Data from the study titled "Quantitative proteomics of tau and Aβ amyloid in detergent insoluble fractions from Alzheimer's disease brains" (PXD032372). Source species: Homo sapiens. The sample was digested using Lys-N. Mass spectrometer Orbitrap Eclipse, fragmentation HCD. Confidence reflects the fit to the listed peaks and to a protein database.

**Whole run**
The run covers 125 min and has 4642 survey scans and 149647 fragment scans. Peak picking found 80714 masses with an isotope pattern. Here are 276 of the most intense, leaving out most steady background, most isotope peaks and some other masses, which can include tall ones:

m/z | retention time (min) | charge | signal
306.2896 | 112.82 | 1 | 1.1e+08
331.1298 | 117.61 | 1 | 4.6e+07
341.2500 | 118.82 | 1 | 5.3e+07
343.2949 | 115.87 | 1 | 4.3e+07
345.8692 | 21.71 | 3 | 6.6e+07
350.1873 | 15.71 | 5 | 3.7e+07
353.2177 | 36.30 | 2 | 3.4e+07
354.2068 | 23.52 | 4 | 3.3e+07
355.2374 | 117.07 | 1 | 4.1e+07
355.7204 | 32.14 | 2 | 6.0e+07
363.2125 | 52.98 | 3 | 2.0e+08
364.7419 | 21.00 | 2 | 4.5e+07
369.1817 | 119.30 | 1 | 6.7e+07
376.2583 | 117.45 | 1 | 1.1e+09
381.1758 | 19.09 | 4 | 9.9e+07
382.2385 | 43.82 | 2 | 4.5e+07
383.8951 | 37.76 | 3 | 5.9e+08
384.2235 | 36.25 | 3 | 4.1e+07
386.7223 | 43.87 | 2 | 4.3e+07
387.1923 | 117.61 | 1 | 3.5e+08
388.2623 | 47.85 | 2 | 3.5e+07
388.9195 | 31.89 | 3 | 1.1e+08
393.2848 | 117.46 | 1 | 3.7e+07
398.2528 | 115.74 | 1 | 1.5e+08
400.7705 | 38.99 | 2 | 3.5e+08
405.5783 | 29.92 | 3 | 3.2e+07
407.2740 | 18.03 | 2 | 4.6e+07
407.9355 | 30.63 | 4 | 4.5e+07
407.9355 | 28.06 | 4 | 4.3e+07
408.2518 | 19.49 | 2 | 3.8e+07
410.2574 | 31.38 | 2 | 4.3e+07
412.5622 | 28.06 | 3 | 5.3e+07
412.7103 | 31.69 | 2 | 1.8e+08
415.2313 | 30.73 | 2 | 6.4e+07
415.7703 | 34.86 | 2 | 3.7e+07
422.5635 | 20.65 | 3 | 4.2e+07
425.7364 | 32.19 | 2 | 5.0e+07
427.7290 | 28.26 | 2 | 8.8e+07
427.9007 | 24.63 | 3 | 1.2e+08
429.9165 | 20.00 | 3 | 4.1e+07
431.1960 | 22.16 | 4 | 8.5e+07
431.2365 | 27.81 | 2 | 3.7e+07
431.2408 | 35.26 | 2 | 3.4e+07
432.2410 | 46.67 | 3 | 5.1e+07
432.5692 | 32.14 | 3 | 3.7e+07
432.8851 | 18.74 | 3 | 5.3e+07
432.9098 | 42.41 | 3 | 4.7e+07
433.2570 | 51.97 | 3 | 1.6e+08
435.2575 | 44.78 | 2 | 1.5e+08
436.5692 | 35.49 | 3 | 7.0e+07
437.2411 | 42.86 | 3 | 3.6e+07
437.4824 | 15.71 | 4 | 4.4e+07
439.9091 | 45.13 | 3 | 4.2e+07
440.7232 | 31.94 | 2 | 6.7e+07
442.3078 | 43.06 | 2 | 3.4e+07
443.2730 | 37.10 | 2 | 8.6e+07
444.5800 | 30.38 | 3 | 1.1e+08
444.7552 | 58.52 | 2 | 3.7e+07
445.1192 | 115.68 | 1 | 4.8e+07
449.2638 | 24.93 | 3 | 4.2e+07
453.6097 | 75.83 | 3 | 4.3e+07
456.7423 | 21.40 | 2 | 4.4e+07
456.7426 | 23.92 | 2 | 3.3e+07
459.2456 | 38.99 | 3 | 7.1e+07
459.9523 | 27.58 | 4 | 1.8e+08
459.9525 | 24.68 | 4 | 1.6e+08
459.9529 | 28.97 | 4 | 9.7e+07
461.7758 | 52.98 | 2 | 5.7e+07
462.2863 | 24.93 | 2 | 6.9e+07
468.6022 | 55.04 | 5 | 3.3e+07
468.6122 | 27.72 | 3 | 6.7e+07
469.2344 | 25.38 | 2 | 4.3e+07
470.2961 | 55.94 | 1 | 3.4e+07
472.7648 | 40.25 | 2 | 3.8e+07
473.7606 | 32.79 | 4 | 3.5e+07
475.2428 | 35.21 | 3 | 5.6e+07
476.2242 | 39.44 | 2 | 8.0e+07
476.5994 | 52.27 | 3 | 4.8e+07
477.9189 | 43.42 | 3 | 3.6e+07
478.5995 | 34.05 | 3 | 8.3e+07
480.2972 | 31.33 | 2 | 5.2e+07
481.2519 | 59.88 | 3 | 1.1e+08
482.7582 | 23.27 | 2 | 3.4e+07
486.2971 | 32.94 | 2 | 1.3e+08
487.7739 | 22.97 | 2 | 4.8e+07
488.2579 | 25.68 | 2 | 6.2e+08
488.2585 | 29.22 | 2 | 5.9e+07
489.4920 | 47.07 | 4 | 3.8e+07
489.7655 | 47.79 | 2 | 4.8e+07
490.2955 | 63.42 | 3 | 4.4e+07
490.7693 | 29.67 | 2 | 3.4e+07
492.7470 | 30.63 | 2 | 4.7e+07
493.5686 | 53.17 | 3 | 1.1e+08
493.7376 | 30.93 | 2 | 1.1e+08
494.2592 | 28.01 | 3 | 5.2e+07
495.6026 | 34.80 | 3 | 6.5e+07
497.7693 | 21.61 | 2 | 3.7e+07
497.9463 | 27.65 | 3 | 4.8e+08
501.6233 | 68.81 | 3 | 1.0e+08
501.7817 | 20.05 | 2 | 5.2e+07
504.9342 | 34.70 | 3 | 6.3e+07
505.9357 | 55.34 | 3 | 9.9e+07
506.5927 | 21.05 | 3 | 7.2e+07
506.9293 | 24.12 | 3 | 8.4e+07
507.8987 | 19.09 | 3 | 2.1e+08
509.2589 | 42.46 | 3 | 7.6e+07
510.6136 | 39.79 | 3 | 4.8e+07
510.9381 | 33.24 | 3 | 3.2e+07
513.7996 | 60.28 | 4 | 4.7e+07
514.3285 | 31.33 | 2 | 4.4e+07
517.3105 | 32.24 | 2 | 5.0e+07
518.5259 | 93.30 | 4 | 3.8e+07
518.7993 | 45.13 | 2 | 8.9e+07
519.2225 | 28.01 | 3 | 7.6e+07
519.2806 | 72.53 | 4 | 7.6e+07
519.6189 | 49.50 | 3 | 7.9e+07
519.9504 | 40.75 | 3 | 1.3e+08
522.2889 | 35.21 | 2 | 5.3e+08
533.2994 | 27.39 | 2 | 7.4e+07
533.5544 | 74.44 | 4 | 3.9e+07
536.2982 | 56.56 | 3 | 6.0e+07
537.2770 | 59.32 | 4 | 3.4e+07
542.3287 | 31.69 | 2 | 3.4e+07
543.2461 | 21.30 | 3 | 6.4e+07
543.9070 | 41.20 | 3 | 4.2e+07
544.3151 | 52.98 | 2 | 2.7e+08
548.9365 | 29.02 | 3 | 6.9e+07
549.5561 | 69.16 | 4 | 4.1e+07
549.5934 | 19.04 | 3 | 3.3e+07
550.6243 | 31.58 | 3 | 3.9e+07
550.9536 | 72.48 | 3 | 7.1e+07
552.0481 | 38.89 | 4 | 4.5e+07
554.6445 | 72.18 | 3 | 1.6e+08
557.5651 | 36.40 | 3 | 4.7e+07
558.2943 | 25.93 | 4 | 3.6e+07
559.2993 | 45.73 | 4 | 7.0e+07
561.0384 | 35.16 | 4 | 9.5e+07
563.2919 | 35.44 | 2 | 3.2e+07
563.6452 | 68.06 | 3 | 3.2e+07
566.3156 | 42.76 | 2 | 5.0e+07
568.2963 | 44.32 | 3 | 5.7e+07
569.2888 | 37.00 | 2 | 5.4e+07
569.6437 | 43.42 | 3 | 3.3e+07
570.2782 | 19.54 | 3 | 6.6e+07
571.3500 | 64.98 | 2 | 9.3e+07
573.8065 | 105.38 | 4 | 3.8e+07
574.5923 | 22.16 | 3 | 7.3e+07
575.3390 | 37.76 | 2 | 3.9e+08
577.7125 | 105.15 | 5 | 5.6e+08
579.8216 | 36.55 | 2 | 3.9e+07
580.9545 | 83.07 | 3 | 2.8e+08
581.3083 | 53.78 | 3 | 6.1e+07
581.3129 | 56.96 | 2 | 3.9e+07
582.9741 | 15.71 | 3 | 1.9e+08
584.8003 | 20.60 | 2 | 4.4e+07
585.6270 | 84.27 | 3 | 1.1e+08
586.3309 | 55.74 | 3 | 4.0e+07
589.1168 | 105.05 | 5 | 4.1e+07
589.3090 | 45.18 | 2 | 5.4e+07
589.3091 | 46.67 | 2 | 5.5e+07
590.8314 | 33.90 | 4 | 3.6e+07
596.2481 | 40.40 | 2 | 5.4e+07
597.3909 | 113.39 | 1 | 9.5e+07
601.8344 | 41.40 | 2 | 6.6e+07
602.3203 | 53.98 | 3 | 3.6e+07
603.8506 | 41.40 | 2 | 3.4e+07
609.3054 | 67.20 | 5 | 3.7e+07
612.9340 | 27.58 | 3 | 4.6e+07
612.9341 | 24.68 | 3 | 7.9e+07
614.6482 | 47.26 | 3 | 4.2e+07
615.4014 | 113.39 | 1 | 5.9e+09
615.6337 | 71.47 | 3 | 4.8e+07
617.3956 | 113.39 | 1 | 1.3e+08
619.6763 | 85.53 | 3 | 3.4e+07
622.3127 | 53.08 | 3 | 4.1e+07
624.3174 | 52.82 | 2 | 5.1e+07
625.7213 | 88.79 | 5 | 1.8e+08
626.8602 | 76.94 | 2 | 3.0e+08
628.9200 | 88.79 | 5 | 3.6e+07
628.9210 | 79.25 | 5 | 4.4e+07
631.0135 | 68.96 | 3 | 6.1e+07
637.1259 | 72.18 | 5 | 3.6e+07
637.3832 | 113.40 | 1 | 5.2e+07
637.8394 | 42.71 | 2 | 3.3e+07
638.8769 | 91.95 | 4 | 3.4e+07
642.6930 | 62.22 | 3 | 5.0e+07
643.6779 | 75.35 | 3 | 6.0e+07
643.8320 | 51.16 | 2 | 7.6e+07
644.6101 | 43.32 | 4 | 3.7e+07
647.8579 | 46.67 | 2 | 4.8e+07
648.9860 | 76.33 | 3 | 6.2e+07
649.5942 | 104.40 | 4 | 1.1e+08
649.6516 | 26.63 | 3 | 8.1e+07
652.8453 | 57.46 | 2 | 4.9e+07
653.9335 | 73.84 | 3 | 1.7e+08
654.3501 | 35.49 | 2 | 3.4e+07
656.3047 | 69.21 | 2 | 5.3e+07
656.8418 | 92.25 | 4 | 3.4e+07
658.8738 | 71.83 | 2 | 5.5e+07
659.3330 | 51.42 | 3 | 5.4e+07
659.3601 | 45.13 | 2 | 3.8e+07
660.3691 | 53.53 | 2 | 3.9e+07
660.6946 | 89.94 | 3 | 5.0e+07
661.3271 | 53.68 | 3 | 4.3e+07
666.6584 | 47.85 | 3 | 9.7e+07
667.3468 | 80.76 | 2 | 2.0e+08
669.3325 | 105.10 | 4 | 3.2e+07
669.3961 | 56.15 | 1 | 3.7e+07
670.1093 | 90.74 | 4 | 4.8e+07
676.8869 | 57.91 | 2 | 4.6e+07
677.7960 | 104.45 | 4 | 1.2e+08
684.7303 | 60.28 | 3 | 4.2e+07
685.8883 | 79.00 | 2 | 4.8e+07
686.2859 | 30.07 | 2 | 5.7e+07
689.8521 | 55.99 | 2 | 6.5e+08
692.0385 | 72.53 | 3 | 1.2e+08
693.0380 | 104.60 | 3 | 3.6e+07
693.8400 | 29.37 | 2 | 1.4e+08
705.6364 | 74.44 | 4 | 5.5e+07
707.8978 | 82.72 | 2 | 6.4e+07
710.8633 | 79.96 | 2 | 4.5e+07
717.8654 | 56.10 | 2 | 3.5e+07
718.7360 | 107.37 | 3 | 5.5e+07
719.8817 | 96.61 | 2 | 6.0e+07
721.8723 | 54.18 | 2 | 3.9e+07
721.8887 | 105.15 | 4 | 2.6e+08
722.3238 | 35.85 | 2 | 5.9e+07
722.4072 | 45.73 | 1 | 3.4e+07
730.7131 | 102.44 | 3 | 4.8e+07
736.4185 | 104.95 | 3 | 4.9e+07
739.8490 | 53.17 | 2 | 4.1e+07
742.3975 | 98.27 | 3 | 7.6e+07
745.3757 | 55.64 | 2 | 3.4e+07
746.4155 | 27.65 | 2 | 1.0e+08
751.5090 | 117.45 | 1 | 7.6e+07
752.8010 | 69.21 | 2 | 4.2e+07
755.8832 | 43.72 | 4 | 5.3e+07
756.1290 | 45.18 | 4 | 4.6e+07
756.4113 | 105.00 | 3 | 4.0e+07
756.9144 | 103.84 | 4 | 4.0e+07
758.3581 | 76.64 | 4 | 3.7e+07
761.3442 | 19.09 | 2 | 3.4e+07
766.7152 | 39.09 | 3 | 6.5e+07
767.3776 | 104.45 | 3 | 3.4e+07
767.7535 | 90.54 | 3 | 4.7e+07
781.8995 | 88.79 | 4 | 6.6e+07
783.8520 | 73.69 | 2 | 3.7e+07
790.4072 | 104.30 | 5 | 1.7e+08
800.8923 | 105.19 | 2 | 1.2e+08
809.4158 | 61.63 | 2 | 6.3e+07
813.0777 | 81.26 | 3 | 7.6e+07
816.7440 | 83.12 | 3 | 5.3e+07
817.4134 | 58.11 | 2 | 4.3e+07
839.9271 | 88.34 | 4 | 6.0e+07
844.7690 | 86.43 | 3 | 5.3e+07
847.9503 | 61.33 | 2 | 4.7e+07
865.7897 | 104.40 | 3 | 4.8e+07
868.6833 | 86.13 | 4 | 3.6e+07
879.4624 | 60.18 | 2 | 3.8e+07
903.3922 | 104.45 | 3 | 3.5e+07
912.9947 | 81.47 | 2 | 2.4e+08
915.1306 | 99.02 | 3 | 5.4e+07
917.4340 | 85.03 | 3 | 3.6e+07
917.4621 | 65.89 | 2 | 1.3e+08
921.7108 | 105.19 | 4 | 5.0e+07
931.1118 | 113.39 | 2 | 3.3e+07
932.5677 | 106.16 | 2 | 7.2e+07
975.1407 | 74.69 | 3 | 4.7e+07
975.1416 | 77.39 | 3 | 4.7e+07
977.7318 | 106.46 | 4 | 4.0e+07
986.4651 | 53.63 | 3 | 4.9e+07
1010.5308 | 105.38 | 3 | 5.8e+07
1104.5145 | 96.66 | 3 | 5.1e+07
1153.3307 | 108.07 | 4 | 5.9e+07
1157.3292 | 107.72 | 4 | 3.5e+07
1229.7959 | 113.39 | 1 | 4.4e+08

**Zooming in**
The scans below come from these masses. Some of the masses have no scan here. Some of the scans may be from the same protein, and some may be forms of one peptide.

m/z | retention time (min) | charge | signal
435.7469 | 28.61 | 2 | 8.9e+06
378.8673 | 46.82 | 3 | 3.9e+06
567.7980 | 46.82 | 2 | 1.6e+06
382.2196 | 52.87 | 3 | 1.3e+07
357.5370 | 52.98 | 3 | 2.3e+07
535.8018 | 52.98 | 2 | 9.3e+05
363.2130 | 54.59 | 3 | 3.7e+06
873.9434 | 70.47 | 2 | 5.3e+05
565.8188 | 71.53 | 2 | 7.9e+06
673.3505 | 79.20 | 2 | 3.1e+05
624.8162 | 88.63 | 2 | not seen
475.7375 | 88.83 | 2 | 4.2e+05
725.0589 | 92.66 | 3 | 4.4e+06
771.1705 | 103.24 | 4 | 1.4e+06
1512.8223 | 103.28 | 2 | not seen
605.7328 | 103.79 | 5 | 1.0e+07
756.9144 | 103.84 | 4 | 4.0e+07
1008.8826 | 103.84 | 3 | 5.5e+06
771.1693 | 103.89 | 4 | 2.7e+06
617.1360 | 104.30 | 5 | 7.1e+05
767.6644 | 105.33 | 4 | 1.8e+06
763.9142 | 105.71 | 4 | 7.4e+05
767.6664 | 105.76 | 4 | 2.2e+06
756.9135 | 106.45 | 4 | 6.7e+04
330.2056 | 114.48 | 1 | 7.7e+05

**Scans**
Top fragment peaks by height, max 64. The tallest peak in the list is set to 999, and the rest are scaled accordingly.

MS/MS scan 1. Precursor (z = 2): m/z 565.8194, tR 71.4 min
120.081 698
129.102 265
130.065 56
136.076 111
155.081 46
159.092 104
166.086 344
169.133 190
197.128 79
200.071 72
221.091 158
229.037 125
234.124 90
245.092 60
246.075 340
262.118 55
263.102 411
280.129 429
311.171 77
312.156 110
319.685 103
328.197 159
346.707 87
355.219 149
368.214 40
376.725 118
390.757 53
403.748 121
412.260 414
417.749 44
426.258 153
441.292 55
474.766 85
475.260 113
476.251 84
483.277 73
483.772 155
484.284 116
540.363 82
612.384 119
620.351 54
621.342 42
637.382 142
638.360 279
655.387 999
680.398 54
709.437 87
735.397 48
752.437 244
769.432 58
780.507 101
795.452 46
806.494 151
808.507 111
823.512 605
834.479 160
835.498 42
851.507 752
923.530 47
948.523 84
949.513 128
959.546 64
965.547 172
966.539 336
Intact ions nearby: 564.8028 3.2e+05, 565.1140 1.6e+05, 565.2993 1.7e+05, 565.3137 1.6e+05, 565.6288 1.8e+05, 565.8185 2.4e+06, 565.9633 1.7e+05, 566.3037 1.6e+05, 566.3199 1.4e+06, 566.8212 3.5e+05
Putative IDs:
1. [+43.0058]-KLRVDPVNF | 0.55
2. K[+43.0058]LRVDPVNF | 0.25
Source protein: Hemoglobin subunit alpha (HBA1, P69905) (or a close relative), if the peptide is right
Explained peaks, assuming the first: 120.081 Imm-F, 166.086 y1, 169.133 int. PV-CO, 197.128 int. PV, 262.118 y2-H2O, 263.102 y2-NH3, 280.129 y2, 311.171 int. PVN, 312.156 int. VDP, 319.685 b5-NH3++, 328.197 b5++, 368.214 b6-NH3++, 376.725 b6++, 417.749 b7-NH3++, 426.258 b7++, 441.292 b3, 474.766 b8-NH3++, 476.251 y4, 483.277 b8++, 484.284 int. LRVD, 540.363 b4, 637.382 b5-H2O, 638.360 b5-NH3, 655.387 b5, 752.437 b6, 823.512 a7, 834.479 b7-NH3, 851.507 b7, 948.523 b8-NH3, 965.547 b8

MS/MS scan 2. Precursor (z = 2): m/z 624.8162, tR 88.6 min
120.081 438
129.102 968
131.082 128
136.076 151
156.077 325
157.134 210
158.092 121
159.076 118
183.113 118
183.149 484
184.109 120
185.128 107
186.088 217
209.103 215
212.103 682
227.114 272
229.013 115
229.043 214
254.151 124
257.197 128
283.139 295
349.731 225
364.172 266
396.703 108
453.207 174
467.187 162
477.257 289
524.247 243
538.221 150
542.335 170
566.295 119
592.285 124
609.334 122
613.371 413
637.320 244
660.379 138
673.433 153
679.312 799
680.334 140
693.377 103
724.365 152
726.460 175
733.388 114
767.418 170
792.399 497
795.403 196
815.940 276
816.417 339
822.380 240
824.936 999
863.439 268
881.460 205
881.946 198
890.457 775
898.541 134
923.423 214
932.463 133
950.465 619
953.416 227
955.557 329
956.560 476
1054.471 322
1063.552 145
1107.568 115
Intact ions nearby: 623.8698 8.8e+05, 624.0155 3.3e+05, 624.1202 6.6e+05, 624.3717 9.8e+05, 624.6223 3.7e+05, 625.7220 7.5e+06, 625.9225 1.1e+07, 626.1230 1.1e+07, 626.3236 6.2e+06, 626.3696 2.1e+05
Putative IDs:
1. NALSALSDLHAH | 0.90
Source protein: Hemoglobin subunit alpha (HBA1, P69905) (or a close relative)
Explained peaks: 156.077 y1, 158.092 a2, 186.088 b2, 209.103 y2-H2O, 227.114 y2, 364.172 y3, 396.703 y7++, 453.207 int. SDLH, 477.257 y4, 592.285 y5, 679.312 y6, 792.399 y7, 863.439 y8, 932.463 y9-H2O, 950.465 y9, 1063.552 y10

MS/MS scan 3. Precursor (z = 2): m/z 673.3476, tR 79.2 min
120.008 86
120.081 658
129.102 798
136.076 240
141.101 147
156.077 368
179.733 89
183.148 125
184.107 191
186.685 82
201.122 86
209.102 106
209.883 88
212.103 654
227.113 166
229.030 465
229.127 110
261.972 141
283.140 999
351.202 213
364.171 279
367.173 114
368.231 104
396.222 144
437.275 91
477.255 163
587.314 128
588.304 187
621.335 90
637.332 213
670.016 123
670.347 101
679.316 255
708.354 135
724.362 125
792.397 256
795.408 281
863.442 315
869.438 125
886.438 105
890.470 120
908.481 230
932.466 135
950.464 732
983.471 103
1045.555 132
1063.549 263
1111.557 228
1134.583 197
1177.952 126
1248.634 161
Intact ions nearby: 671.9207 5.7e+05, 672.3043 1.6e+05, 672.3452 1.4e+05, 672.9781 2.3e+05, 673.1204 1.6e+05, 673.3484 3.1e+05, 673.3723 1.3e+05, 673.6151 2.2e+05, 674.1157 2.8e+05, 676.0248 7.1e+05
Relative to scan 2, this peptide measures about 97.06 Da heavier. Recurring here: that scan's y2, y3, y4, y6, y7, y8, y9 and y10.
Putative IDs:
1. PNALSALSDLHAH | 0.99
Source protein: Hemoglobin subunit alpha (HBA1, P69905) (or a close relative)
Explained peaks: 156.077 y1, 184.107 a2, 201.122 int. LS, 209.102 y2-H2O, 212.103 b2, 227.113 y2, 283.140 b3, 364.171 y3, 396.222 b4, 477.255 y4, 679.316 y6, 792.397 y7, 863.442 y8, 869.438 b9, 932.466 y9-H2O, 950.464 y9, 1063.549 y10, 1134.583 y11, 1248.634 y12

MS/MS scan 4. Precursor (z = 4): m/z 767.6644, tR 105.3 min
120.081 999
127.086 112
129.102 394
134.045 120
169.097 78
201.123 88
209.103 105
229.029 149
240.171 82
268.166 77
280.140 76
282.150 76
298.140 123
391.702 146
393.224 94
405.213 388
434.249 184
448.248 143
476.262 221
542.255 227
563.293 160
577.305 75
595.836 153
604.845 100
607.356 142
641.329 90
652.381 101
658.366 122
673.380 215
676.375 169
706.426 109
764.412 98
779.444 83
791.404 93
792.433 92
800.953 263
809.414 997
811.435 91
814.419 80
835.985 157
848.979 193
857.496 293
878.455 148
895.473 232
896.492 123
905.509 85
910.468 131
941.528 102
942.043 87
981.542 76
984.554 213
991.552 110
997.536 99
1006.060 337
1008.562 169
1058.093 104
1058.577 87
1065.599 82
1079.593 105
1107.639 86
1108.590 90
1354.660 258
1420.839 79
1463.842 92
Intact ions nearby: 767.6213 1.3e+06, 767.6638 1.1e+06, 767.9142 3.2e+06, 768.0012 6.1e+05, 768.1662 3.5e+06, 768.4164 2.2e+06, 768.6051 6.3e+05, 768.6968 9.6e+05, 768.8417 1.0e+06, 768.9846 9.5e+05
Putative IDs: no confident match

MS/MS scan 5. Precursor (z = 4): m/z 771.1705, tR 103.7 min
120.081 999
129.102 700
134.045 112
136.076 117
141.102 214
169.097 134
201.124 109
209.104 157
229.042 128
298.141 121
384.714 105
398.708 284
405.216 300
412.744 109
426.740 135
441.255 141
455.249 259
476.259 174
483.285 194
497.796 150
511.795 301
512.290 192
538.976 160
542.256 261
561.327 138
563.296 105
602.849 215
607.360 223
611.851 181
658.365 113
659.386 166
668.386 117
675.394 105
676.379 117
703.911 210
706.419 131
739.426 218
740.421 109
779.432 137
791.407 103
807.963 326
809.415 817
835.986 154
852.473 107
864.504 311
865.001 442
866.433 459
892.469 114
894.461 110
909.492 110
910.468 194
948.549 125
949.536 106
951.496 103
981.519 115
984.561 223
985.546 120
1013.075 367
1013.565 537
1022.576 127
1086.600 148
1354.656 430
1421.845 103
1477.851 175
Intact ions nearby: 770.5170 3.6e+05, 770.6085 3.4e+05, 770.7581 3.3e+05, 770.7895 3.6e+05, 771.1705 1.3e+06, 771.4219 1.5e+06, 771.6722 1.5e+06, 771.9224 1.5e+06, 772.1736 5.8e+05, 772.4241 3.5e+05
Putative IDs:
1. KLLSH[+57.0215]C[+57.0215]LLVTLAAHLPAEFTPAVHASLD | 0.70
Source protein: Hemoglobin subunit alpha (HBA1, P69905) (or a close relative), if the peptide is right
Explained peaks: 120.081 Imm-F, 134.045 y1, 141.102 int. PA-CO, 169.097 int. PA, 201.124 int. LS, 209.104 int. AH, 298.141 int. PAE, 398.708 b6++, 405.216 y8++, 455.249 b7++, 476.259 int. PAVHA, 511.795 b8++, 538.976 b14+++, 542.256 y5, 561.327 b9++, 563.296 int. PAVHAS, 602.849 b10-H2O++, 611.851 b10++, 659.386 b11-H2O++, 668.386 b11++, 703.911 b12++, 739.426 b13++, 791.407 y8-H2O, 807.963 b14++, 809.415 y8, 864.504 b15++, 865.001 b15++ isotope, 892.469 b7-NH3, 909.492 b7, 910.468 y9, 948.549 b17++, 1013.075 b18++, 1022.576 b8, 1086.600 b19++, 1354.656 y13, 1477.851 b13

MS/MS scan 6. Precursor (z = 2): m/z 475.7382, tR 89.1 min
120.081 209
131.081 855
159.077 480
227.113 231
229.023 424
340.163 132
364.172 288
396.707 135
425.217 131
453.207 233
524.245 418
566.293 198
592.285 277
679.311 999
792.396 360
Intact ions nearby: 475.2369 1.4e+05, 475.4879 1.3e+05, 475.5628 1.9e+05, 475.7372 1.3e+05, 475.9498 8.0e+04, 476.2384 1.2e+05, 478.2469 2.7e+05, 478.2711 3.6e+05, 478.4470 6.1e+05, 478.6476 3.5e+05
Compared with scan 2, this peptide measures about 298.16 Da lighter. Recurring here: scan 2's y2, y3, y5, y6, y7 and y7++.
Putative IDs:
1. SALSDLHAH | 0.99
Source protein: Hemoglobin subunit alpha (HBA1, P69905) (or a close relative)
Explained peaks: 131.081 a2, 159.077 b2, 227.113 y2, 340.163 y6++, 364.172 y3, 396.707 y7++, 453.207 int. SDLH, 592.285 y5, 679.311 y6, 792.396 y7

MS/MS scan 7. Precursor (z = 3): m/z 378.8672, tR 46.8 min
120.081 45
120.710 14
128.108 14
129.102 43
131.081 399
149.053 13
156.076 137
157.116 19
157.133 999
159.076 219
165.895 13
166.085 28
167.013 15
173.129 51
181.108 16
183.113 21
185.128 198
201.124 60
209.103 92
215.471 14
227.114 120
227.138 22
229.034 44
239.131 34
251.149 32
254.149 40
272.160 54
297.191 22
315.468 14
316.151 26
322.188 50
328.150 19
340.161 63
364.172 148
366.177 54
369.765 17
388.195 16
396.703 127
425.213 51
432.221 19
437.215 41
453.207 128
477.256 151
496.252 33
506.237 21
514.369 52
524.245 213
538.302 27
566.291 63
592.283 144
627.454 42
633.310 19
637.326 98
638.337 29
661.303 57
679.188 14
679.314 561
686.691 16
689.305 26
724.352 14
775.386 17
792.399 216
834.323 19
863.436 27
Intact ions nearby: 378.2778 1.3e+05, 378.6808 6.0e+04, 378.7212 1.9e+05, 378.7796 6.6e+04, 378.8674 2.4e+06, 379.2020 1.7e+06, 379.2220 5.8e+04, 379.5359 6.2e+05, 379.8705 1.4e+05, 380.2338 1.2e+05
Against scan 2, this peptide measures about 114.04 Da lighter. The peaks in common include scan 2's y2, y3, y4, y5, y6, y7, y7++ and y8.
Putative IDs:
1. ALSALSDLHAH | 0.99
Source protein: Hemoglobin subunit alpha (HBA1, P69905) (or a close relative)
Explained peaks: 131.081 int. SA-CO, 156.076 y1, 157.133 a2, 159.076 int. SA, 173.129 int. LS-CO, 183.113 int. LS-H2O, 185.128 b2, 201.124 int. LS, 209.103 y2-H2O, 227.114 y2, 239.131 y4++, 251.149 int. LH, 254.149 b3-H2O, 272.160 b3, 316.151 int. LSD, 322.188 int. LHA, 340.161 y6++, 364.172 y3, 366.177 int. DLH, 396.703 y7++, 432.221 y8++, 437.215 int. DLHA, 453.207 int. SDLH, 477.256 y4, 592.283 y5, 661.303 y6-H2O, 679.314 y6, 792.399 y7, 863.436 y8

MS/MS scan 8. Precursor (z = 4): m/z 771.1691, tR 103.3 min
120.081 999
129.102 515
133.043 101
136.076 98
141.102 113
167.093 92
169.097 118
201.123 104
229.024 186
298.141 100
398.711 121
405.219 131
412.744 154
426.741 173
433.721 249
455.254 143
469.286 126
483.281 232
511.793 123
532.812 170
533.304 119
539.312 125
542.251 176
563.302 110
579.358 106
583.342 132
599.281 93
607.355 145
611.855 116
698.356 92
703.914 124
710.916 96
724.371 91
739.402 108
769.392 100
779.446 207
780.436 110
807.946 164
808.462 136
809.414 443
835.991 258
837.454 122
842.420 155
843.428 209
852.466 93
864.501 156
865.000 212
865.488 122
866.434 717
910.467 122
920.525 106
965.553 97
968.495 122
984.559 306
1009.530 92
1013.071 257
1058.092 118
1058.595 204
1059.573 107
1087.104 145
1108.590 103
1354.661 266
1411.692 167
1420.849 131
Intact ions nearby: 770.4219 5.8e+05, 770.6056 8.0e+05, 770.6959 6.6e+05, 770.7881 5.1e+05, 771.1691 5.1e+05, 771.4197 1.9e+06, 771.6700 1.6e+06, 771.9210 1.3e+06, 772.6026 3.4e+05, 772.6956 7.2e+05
Putative IDs:
1. KLLSHC[+57.0215]LLVTLAAHLPAEFTPAVH[+57.0215]ASLD | 0.55
2. KLLSHC[+57.0215]LLVTLAAHLPAEFTPAVHASLD[+57.0215] | 0.15
Source protein: Hemoglobin subunit alpha (HBA1, P69905) (or a close relative), if the peptide is right
Explained peaks, assuming the first: 120.081 Imm-F, 133.043 Imm-C(cam), 141.102 int. PA-CO, 169.097 int. PA, 201.123 int. LS, 298.141 int. PAE, 426.741 b7++, 433.721 y8++, 483.281 b8++, 532.812 b9++, 579.358 b5, 583.342 b10++, 599.281 y5, 698.356 y6, 710.916 b13++, 739.402 b6, 769.392 y7, 779.446 b14++, 835.991 b15++, 852.466 b7, 866.434 y8, 965.553 b8, 984.559 b18++, 1009.530 y19++, 1058.092 b19++, 1058.595 b19++ isotope, 1411.692 y13, 1420.849 b13

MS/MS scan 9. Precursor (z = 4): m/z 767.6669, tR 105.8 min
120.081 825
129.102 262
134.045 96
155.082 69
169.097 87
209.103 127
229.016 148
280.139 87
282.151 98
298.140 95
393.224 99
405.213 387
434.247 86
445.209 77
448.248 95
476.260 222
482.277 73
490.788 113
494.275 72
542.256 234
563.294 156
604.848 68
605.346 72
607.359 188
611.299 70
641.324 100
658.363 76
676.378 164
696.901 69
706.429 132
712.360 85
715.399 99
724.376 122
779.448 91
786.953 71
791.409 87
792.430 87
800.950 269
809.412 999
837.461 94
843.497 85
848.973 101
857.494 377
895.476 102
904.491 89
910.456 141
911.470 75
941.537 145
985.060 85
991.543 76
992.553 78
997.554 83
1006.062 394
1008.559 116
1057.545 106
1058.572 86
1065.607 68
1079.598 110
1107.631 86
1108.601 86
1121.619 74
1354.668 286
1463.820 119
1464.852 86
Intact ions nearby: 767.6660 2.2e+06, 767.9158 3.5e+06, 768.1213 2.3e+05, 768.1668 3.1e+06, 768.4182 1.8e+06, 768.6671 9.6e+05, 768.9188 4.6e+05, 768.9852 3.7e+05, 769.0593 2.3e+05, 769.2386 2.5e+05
Putative IDs: no confident match

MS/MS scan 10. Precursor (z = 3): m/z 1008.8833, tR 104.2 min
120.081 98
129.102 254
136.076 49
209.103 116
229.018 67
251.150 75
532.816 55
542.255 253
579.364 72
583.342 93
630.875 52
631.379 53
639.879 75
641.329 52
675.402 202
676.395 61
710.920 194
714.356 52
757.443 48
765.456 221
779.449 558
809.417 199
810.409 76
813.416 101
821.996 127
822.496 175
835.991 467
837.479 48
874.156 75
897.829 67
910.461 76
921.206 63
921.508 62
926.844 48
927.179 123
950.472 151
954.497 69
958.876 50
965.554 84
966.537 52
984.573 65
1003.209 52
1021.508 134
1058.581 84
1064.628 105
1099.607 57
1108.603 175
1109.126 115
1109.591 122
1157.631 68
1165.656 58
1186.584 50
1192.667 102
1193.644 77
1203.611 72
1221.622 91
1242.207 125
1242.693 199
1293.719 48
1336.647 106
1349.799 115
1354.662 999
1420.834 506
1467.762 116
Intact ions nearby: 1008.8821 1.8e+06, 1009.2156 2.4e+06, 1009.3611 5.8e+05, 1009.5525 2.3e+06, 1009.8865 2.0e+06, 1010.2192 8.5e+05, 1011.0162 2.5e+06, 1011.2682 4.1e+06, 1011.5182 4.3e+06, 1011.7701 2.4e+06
Putative IDs:
1. KLLSHC[+57.0215]LLVTLAAHLPAEFTPAVHASLD | 0.99
Source protein: Hemoglobin subunit alpha (HBA1, P69905) (or a close relative)
Explained peaks: 120.081 Imm-F, 209.103 int. AH, 251.150 int. HL, 532.816 b9++, 542.255 y5, 579.364 b5, 583.342 b10++, 630.875 b11-H2O++, 631.379 b11-NH3++, 639.879 b11++, 641.329 y6, 675.402 b12++, 710.920 b13++, 779.449 b14++, 809.417 y8, 835.991 b15++, 910.461 y9, 965.554 b8, 984.573 b18++, 1003.209 precursor-NH3+++, 1064.628 b9, 1099.607 b20-H2O++, 1108.603 b20++, 1165.656 b10, 1186.584 y11, 1192.667 b22++, 1242.207 b23++, 1336.647 y13-H2O, 1349.799 b12, 1354.662 y13, 1420.834 b13, 1467.762 y14

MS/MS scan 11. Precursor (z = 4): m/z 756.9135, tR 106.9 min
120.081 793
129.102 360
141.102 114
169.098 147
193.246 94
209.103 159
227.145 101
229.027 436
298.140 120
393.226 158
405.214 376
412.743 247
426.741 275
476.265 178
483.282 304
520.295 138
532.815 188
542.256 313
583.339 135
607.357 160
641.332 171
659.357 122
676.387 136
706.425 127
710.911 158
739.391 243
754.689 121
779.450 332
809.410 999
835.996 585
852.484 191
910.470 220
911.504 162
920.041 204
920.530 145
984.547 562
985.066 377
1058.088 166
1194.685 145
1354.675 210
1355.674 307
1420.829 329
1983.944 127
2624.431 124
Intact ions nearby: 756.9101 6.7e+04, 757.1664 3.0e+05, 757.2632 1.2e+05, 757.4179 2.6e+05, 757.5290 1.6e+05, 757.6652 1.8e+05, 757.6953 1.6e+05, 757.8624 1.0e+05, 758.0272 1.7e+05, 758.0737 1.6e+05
Same neutral mass as scan 10, in a different charge state, but 3 min later. Recurring here: scan 10's b13++, b14++, b15++, y5, y6, y8, y9 and y13.
Putative IDs:
1. KLLSHC[+57.0215]LLVTLAAHLPAEFTPAVHASLD | 0.99
Source protein: Hemoglobin subunit alpha (HBA1, P69905) (or a close relative)
Explained peaks: 120.081 Imm-F, 141.102 int. PA-CO, 169.098 int. PA, 209.103 int. AH, 298.140 int. PAE, 393.226 int. LAAH, 405.214 y8++, 426.741 b7++, 476.265 int. PAVHA, 483.282 b8++, 532.815 b9++, 542.256 y5, 583.339 b10++, 641.332 y6, 710.911 b13++, 739.391 b6, 779.450 b14++, 809.410 y8, 835.996 b15++, 852.484 b7, 910.470 y9, 920.041 b17++, 984.547 b18++, 1058.088 b19++, 1354.675 y13, 1355.674 y13 isotope, 1420.829 b13

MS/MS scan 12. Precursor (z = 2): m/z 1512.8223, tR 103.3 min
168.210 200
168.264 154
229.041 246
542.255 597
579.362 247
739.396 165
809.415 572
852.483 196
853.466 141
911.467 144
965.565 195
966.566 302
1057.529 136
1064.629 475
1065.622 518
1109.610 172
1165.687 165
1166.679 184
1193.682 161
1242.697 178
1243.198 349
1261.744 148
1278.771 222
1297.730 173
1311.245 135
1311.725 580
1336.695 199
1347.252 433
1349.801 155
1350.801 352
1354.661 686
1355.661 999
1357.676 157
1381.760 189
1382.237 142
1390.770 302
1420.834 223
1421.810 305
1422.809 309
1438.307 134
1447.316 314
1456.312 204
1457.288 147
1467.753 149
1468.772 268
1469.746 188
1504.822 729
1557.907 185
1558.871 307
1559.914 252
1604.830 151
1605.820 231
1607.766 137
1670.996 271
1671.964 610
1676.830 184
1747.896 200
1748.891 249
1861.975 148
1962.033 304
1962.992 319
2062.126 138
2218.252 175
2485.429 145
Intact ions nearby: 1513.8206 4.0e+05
The same neutral mass as scan 10, at another charge. The peaks in common include that scan's b8, b9, b12, b13, y5, y8, y13 and y14.
Putative IDs:
1. KLLSHC[+57.0215]LLVTLAAHLPAEFTPAVHASLD | 0.99
Source protein: Hemoglobin subunit alpha (HBA1, P69905) (or a close relative)
Explained peaks: 542.255 y5, 579.362 b5, 739.396 b6, 809.415 y8, 852.483 b7, 965.565 b8, 1057.529 y10, 1064.629 b9, 1165.687 b10, 1261.744 b11-NH3, 1278.771 b11, 1349.801 b12, 1354.661 y13, 1355.661 y13 isotope, 1420.834 b13, 1467.753 y14, 1557.907 b14, 1604.830 y15, 1605.820 y15 isotope, 1670.996 b15

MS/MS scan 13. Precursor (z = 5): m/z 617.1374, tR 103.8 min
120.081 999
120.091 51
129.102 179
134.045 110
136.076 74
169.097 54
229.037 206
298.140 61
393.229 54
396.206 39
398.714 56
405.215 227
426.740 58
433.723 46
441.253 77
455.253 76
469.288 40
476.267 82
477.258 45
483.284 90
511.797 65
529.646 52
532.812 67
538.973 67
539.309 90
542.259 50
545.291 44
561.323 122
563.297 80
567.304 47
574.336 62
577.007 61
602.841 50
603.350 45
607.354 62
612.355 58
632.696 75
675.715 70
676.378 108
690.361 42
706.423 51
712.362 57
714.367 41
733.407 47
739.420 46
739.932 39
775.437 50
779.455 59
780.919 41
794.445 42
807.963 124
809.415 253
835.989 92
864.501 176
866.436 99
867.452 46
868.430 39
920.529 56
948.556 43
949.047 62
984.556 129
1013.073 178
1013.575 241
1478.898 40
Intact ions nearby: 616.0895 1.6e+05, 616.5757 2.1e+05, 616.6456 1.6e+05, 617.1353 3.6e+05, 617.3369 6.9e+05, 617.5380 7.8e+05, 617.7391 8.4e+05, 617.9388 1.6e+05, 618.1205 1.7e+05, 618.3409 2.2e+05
Putative IDs:
1. KLLSH[+57.0215]C[+57.0215]LLVTLAAHLPAEFTPAVHASLD | 0.25
2. [+57.0215]-KLLSHC[+57.0215]LLVTLAAHLPAEFTPAVHASLD | 0.05
Source protein: Hemoglobin subunit alpha (HBA1, P69905) (or a close relative), if the peptide is right
Explained peaks, assuming the first: 120.081 Imm-F, 134.045 y1, 169.097 int. PA, 298.140 int. PAE, 396.206 y8-H2O++, 398.714 b6++, 405.215 y8++, 455.253 b7++, 511.797 b8++, 538.973 b14+++, 539.309 b14+++ isotope, 542.259 y5, 561.323 b9++, 563.297 int. PAVHAS, 602.841 b10-H2O++, 603.350 b10-NH3++, 632.696 b17+++, 675.715 b18+++, 712.362 y7, 739.420 b13++, 807.963 b14++, 809.415 y8, 864.501 b15++, 948.556 b17++, 1013.073 b18++, 1013.575 b18++ isotope

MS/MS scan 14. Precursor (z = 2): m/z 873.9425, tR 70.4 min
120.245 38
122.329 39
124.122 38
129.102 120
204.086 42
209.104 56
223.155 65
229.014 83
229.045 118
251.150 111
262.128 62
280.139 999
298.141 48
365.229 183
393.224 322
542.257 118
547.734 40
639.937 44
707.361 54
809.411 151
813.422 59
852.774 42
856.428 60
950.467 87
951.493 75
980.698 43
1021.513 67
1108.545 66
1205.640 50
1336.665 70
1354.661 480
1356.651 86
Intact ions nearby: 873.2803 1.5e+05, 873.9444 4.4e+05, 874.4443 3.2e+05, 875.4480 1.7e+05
Compared with scan 11, the neutral mass is about 1277.75 Da lighter. The peaks in common include that scan's y5, y8 and y13.
Putative IDs:
1. AAHLPAEFTPAVHASLD | 0.90
Source protein: Hemoglobin subunit alpha (HBA1, P69905) (or a close relative)
Explained peaks: 209.104 int. AH, 223.155 int. HL-CO, 251.150 int. HL, 262.128 b3-H2O, 280.139 b3, 298.141 int. PAE, 365.229 a4, 393.224 b4, 542.257 y5, 707.361 b14++, 809.411 y8, 1205.640 b12, 1336.665 y13-H2O, 1354.661 y13

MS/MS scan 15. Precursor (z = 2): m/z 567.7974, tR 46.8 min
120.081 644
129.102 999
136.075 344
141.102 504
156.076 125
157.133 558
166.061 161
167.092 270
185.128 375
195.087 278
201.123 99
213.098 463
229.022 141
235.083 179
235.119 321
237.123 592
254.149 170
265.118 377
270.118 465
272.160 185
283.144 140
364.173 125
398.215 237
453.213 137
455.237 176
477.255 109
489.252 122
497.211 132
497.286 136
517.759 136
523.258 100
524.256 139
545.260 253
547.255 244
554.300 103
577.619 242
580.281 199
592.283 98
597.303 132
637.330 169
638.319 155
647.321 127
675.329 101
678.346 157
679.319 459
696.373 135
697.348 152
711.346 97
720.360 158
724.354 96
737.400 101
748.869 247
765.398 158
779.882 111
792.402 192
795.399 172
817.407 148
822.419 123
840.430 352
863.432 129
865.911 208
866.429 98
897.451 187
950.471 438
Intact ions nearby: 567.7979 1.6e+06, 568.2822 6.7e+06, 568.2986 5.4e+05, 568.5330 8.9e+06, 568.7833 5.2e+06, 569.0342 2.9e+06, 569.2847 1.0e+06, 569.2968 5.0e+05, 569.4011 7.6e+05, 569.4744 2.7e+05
The same neutral mass as scan 7, in a different charge state and at about the same time. Shared peaks include scan 7's b3, y1, y3, y4, y5, y6, y7 and y8.
Putative IDs:
1. ALSALSDLHAH | 0.99
Source protein: Hemoglobin subunit alpha (HBA1, P69905) (or a close relative)
Explained peaks: 156.076 y1, 157.133 a2, 185.128 b2, 254.149 b3-H2O, 272.160 b3, 364.173 y3, 477.255 y4, 592.283 y5, 679.319 y6, 792.402 y7, 863.432 y8, 950.471 y9

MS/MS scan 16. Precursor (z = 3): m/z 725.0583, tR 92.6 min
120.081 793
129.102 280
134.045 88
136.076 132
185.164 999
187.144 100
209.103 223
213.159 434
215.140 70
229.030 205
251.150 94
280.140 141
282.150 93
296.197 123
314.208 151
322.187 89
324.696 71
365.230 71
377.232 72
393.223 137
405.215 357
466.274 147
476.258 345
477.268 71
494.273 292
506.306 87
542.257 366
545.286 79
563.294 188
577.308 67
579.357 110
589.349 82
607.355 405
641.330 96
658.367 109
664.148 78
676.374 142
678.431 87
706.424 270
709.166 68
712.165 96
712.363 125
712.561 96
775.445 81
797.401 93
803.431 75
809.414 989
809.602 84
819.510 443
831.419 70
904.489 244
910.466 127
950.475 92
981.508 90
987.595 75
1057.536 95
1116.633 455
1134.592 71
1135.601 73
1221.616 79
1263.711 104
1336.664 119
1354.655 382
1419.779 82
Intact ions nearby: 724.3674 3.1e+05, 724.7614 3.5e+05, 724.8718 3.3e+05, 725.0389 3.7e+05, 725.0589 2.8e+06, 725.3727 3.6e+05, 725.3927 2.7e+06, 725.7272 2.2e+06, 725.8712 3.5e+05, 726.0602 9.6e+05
Compared with scan 14, this peptide measures about 426.28 Da heavier. Recurring here: scan 14's y5, y8 and y13. Shifted by that mass: that scan's b3 to 706.424 (b7 here), b4 to 819.510 (b8 here).
Putative IDs:
1. LVTLAAHLPAEFTPAVHASLD | 0.99
Source protein: Hemoglobin subunit alpha (HBA1, P69905) (or a close relative)
Explained peaks: 120.081 Imm-F, 134.045 y1, 185.164 a2, 187.144 int. TL-CO, 209.103 int. AH, 213.159 b2, 215.140 int. TL, 251.150 int. HL, 280.140 int. AAH, 296.197 b3-H2O, 314.208 b3, 322.187 int. AHL, 393.223 int. LAAH, 405.215 y8++, 476.258 int. PAVHA, 542.257 y5, 563.294 int. PAVHAS, 641.330 y6, 678.431 a7, 706.424 b7, 712.363 y7, 809.414 y8, 819.510 b8, 910.466 y9, 987.595 b10, 1057.536 y10, 1116.633 b11, 1263.711 b12, 1336.664 y13-H2O, 1354.655 y13

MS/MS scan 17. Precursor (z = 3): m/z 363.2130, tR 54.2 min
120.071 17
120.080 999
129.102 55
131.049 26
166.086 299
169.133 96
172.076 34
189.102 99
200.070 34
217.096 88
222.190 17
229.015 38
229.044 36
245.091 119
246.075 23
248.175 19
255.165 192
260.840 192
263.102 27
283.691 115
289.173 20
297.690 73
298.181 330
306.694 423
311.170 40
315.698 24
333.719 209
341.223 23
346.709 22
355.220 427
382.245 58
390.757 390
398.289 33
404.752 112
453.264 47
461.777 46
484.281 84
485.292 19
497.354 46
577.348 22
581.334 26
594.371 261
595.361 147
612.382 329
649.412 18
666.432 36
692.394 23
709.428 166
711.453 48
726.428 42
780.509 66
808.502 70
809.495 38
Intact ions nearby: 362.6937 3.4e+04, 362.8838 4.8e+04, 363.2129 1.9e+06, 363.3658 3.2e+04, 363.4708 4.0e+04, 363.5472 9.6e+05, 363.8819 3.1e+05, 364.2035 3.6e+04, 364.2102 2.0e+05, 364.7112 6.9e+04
Putative IDs:
1. KLRVDPVNF | 0.99
Source protein: Hemoglobin subunit alpha (HBA1, P69905) (or a close relative)
Explained peaks: 120.080 Imm-F, 166.086 y1, 263.102 y2-NH3, 297.690 b5-H2O++, 298.181 b5-NH3++, 306.694 b5++, 311.170 int. PVN, 346.709 b6-NH3++, 355.220 b6++, 398.289 b3, 404.752 b7++, 453.264 b8-NH3++, 461.777 b8++, 497.354 b4, 594.371 b5-H2O, 595.361 b5-NH3, 612.382 b5, 709.428 b6, 780.509 a7, 808.502 b7

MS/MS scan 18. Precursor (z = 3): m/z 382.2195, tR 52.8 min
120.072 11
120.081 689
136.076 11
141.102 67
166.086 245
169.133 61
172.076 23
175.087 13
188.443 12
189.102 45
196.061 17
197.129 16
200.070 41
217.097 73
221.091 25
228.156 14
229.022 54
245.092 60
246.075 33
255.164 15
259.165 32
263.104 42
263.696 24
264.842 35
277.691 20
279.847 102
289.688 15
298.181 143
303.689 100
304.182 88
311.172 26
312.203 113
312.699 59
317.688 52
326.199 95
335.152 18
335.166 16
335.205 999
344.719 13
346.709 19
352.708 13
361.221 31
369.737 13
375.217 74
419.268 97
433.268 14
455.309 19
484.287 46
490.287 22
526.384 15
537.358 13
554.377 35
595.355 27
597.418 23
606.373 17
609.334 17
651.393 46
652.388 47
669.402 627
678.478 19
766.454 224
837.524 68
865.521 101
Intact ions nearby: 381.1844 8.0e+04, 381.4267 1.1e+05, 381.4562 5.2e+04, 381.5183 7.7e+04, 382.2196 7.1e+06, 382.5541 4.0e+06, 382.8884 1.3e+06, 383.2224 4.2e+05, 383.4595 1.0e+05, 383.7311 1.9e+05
Relative to scan 17, the neutral mass is about 57.02 Da heavier. Shared peaks include that scan's y1. Moved by the same mass, divided by the ion's charge: that scan's b3 to 455.309, b4 to 554.377, b5 to 669.402, b5++ to 335.205, b6 to 766.454.
Putative IDs:
1. [+57.0215]-KLRVDPVNF | 0.65
2. K[+57.0215]LRVDPVNF | 0.10
Source protein: Hemoglobin subunit alpha (HBA1, P69905) (or a close relative), if the peptide is right
Explained peaks, assuming the first: 120.081 Imm-F, 141.102 b2-H2O++, 166.086 y1, 169.133 int. PV-CO, 197.129 int. PV, 228.156 b3++, 263.104 y2-NH3, 277.691 b4++, 311.172 int. PVN, 326.199 b5-H2O++, 335.205 b5++, 375.217 b6-NH3++, 433.268 b7++, 455.309 b3, 484.287 int. LRVD, 490.287 b8++, 526.384 a4, 537.358 b4-NH3, 554.377 b4, 651.393 b5-H2O, 652.388 b5-NH3, 669.402 b5, 766.454 b6, 837.524 a7, 865.521 b7

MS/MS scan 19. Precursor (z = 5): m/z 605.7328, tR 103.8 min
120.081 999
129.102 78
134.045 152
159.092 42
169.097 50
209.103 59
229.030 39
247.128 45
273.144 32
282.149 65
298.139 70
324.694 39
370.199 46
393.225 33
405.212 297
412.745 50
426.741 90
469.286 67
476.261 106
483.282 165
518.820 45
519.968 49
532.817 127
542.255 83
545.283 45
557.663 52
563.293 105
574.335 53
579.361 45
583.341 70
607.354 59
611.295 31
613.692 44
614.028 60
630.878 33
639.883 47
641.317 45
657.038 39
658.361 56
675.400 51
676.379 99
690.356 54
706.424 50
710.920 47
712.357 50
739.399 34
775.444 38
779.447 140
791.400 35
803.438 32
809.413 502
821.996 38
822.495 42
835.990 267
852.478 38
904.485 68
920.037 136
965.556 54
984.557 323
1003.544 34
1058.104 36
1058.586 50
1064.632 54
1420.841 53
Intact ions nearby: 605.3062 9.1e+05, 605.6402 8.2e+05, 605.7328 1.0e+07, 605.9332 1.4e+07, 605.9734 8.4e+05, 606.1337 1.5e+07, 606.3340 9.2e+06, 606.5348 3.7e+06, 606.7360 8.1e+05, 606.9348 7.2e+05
The same neutral mass as scan 10, at another charge and at about the same time. Shared peaks include that scan's b13, b13++, b14++, b15++, b18++, y5, y6 and y8.
Putative IDs:
1. KLLSHC[+57.0215]LLVTLAAHLPAEFTPAVHASLD | 0.99
Source protein: Hemoglobin subunit alpha (HBA1, P69905) (or a close relative)
Explained peaks: 120.081 Imm-F, 134.045 y1, 169.097 int. PA, 209.103 int. AH, 247.128 y2, 298.139 int. PAE, 370.199 b6++, 393.225 int. LAAH, 405.212 y8++, 426.741 b7++, 476.261 int. PAVHA, 483.282 b8++, 519.968 b14+++, 532.817 b9++, 542.255 y5, 557.663 b15+++, 563.293 int. PAVHAS, 574.335 b10-H2O++, 579.361 b5, 583.341 b10++, 613.692 b17+++, 614.028 b17+++ isotope, 630.878 b11-H2O++, 639.883 b11++, 641.317 y6, 675.400 b12++, 710.920 b13++, 712.357 y7, 779.447 b14++, 791.400 y8-H2O, 809.413 y8, 835.990 b15++, 852.478 b7, 920.037 b17++, 965.556 b8, 984.557 b18++, 1064.632 b9, 1420.841 b13

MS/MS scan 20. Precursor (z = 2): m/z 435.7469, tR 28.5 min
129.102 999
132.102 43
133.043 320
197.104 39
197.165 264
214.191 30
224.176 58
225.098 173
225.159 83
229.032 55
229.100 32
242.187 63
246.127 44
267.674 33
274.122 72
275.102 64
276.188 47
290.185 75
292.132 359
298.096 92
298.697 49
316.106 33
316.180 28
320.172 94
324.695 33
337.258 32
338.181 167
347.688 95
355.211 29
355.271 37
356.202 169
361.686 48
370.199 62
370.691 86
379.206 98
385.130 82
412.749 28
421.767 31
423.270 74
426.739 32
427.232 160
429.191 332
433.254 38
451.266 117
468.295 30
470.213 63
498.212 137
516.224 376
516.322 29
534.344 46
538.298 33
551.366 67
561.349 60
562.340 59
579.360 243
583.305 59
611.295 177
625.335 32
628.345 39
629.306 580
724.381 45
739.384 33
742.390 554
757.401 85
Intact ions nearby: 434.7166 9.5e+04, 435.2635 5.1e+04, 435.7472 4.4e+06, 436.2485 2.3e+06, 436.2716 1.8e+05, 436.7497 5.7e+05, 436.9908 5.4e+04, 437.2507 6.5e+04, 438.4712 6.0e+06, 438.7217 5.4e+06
Putative IDs:
1. KLLSHC[+57.0215]L | 0.99
Source protein: Hemoglobin subunit alpha (HBA1, P69905) (or a close relative)
Explained peaks: 132.102 y1, 133.043 Imm-C(cam), 197.104 int. SH-CO, 214.191 a2, 224.176 b2-H2O, 225.098 int. SH, 225.159 b2-NH3, 242.187 b2, 274.122 y2-H2O, 290.185 b5++, 292.132 y2, 298.096 int. HC[+57.0215], 320.172 int. LSH-H2O, 337.258 b3-H2O, 338.181 int. LSH, 355.271 b3, 361.686 b6-NH3++, 370.199 b6++, 385.130 int. SHC[+57.0215], 426.739 precursor-H2O++, 427.232 precursor-NH3++, 429.191 y3, 451.266 int. LLSH, 498.212 y4-H2O, 516.224 y4, 551.366 a5, 561.349 b5-H2O, 562.340 b5-NH3, 579.360 b5, 611.295 y5-H2O, 629.306 y5, 724.381 y6-H2O, 739.384 b6, 742.390 y6

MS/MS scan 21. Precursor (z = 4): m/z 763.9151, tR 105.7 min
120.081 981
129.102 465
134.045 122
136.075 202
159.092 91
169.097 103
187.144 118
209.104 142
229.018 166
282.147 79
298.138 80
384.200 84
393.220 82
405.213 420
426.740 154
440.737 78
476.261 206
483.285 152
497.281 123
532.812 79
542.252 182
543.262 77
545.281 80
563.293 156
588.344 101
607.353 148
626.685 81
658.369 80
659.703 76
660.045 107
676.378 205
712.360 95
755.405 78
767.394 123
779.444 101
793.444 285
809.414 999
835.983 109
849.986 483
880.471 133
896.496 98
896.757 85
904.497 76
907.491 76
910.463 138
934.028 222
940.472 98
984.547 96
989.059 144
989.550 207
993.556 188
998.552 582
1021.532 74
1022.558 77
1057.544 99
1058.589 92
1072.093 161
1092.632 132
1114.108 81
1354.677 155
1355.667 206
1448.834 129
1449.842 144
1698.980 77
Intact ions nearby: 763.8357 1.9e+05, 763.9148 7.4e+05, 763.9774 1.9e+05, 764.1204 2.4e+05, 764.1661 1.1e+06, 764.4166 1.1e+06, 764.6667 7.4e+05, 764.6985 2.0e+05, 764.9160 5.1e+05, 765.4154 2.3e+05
Against scan 12, the neutral mass is about 28.00 Da heavier. Recurring here: scan 12's y5, y8, y10 and y13. Shifted by that mass: that scan's b5 to 607.353, b6 to 767.394, b7 to 880.471, b8 to 993.556, b9 to 1092.632.
Putative IDs:
1. KLLS[+27.9949]HC[+57.0215]LLVTLAAHLPAEFTPAVHASLD | 0.60
2. [+27.9949]-KLLSHC[+57.0215]LLVTLAAHLPAEFTPAVHASLD | 0.25
Source protein: Hemoglobin subunit alpha (HBA1, P69905) (or a close relative)
Explained peaks, assuming the first: 120.081 Imm-F, 134.045 y1, 169.097 int. PA, 209.104 int. AH, 298.138 int. PAE, 384.200 b6++, 405.213 y8++, 440.737 b7++, 476.261 int. PAVHA, 497.281 b8++, 542.252 y5, 563.293 int. PAVHAS, 588.344 b10-H2O++, 607.353 b5, 712.360 y7, 767.394 b6, 793.444 b14++, 809.414 y8, 849.986 b15++, 880.471 b7, 910.463 y9, 934.028 b17++, 989.550 b18-H2O++, 993.556 b8, 998.552 b18++, 1021.532 y20-H2O++, 1057.544 y10, 1072.093 b19++, 1092.632 b9, 1114.108 b20-NH3++, 1354.677 y13, 1448.834 b13, 1449.842 b13 isotope, 1698.980 b15

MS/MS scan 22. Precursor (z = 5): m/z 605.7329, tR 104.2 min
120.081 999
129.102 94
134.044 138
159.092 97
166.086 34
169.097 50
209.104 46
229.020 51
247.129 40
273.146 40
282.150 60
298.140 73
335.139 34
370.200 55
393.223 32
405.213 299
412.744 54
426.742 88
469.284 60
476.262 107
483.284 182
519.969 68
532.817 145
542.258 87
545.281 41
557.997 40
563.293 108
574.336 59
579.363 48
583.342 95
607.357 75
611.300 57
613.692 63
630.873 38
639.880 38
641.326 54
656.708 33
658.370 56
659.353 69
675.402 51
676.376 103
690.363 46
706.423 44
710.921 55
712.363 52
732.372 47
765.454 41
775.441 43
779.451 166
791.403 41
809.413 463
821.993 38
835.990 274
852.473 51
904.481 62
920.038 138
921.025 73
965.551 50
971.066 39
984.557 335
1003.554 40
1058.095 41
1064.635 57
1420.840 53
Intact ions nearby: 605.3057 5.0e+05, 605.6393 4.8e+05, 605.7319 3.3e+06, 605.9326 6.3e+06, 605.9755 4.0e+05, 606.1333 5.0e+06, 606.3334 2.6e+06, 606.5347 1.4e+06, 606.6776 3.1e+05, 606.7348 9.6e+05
The same neutral mass as scan 10, at another charge and at about the same time. Shared peaks include that scan's b13, b13++, b14++, b15++, b18++, y5, y6 and y8.
Putative IDs:
1. KLLSHC[+57.0215]LLVTLAAHLPAEFTPAVHASLD | 0.99
Source protein: Hemoglobin subunit alpha (HBA1, P69905) (or a close relative)
Explained peaks: 120.081 Imm-F, 134.044 y1, 169.097 int. PA, 209.104 int. AH, 247.129 y2, 298.140 int. PAE, 370.200 b6++, 393.223 int. LAAH, 405.213 y8++, 426.742 b7++, 476.262 int. PAVHA, 483.284 b8++, 519.969 b14+++, 532.817 b9++, 542.258 y5, 563.293 int. PAVHAS, 574.336 b10-H2O++, 579.363 b5, 583.342 b10++, 613.692 b17+++, 630.873 b11-H2O++, 639.880 b11++, 641.326 y6, 656.708 b18+++, 675.402 b12++, 710.921 b13++, 712.363 y7, 779.451 b14++, 791.403 y8-H2O, 809.413 y8, 835.990 b15++, 852.473 b7, 920.038 b17++, 965.551 b8, 984.557 b18++, 1058.095 b19++, 1064.635 b9, 1420.840 b13

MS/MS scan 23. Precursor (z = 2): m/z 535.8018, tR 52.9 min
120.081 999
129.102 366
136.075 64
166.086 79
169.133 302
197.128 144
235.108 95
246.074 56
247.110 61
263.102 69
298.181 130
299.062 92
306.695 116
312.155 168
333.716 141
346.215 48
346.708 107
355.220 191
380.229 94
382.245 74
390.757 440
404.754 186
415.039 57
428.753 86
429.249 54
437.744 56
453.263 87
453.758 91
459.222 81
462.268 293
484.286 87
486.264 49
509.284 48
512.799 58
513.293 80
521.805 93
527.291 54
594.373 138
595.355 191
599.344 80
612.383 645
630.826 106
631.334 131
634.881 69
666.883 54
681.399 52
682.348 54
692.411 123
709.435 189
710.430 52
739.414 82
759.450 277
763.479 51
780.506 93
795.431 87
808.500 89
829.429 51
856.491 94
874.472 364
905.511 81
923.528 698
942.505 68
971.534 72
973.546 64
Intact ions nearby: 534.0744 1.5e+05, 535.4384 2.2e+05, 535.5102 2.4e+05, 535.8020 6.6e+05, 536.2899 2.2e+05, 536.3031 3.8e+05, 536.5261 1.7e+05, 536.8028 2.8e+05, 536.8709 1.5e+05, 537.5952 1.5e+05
Compared with scan 17, this peptide measures about 17.03 Da lighter. Recurring here: that scan's b5, b5++, b6, b6++, b7, b7++ and y1. Shifted by that mass, divided by the ion's charge: scan 17's b8++ to 453.263.
Putative IDs:
1. KLRVDPVN[-17.0265]F | 0.90
Source protein: Hemoglobin subunit alpha (HBA1, P69905) (or a close relative)
Explained peaks: 120.081 Imm-F, 166.086 y1, 169.133 int. PV-CO, 197.128 int. PV, 246.074 y2-NH3, 263.102 y2, 298.181 b5-NH3++, 306.695 b5++, 312.155 int. VDP, 346.215 b6-H2O++, 346.708 b6-NH3++, 355.220 b6++, 404.754 b7++, 453.263 b8++, 459.222 y4, 484.286 int. LRVD, 527.291 precursor-NH3++, 594.373 b5-H2O, 595.355 b5-NH3, 612.383 b5, 692.411 b6-NH3, 709.435 b6, 780.506 a7, 808.500 b7, 829.429 y7, 905.511 b8, 942.505 y8

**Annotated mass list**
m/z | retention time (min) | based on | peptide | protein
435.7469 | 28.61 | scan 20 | KLLSHC[+57.0215]L | HBA1 (or a close relative)
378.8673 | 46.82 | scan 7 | ALSALSDLHAH | HBA1 (or a close relative)
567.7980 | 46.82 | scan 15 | ALSALSDLHAH | HBA1 (or a close relative)
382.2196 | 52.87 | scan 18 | [+57.0215]-KLRVDPVNF (uncertain) | HBA1 (or a close relative), if the peptide is right
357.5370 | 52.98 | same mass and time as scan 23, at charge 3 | KLRVDPVN[-17.0265]F | HBA1 (or a close relative)
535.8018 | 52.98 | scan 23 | KLRVDPVN[-17.0265]F | HBA1 (or a close relative)
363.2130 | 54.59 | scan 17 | KLRVDPVNF | HBA1 (or a close relative)
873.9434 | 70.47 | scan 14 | AAHLPAEFTPAVHASLD | HBA1 (or a close relative)
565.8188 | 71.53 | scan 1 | [+43.0058]-KLRVDPVNF (uncertain) | HBA1 (or a close relative), if the peptide is right
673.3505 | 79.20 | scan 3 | PNALSALSDLHAH | HBA1 (or a close relative)
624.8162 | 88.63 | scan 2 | NALSALSDLHAH | HBA1 (or a close relative)
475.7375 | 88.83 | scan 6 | SALSDLHAH | HBA1 (or a close relative)
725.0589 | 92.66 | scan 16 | LVTLAAHLPAEFTPAVHASLD | HBA1 (or a close relative)
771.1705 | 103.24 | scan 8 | KLLSHC[+57.0215]LLVTLAAHLPAEFTPAVH[+57.0215]ASLD (uncertain) | HBA1 (or a close relative), if the peptide is right
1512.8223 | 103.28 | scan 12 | KLLSHC[+57.0215]LLVTLAAHLPAEFTPAVHASLD | HBA1 (or a close relative)
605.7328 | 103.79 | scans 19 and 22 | KLLSHC[+57.0215]LLVTLAAHLPAEFTPAVHASLD | HBA1 (or a close relative)
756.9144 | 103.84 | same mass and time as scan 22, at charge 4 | KLLSHC[+57.0215]LLVTLAAHLPAEFTPAVHASLD | HBA1 (or a close relative)
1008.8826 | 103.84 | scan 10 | KLLSHC[+57.0215]LLVTLAAHLPAEFTPAVHASLD | HBA1 (or a close relative)
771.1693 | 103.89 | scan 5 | KLLSH[+57.0215]C[+57.0215]LLVTLAAHLPAEFTPAVHASLD (uncertain) | HBA1 (or a close relative), if the peptide is right
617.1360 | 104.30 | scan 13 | KLLSH[+57.0215]C[+57.0215]LLVTLAAHLPAEFTPAVHASLD (only a guess) | HBA1 (or a close relative), if the peptide is right
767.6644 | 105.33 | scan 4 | unknown | -
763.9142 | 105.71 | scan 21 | KLLS[+27.9949]HC[+57.0215]LLVTLAAHLPAEFTPAVHASLD (site uncertain) | HBA1 (or a close relative)
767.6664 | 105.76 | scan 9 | unknown | -
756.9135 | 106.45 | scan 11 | KLLSHC[+57.0215]LLVTLAAHLPAEFTPAVHASLD | HBA1 (or a close relative)
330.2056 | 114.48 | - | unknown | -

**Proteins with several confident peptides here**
- Scans 2, 3, 6, 7, 10, 11, 12, 14, 15, 16, 17, 19, 20, 21, 22 and 23: 9 peptides of Hemoglobin subunit alpha (HBA1, P69905). These scans cover residues 78-127 of its 142 residues. 1 of the peptides could also come from a close relative. Scans 1, 5, 8, 13 and 18 may belong here too.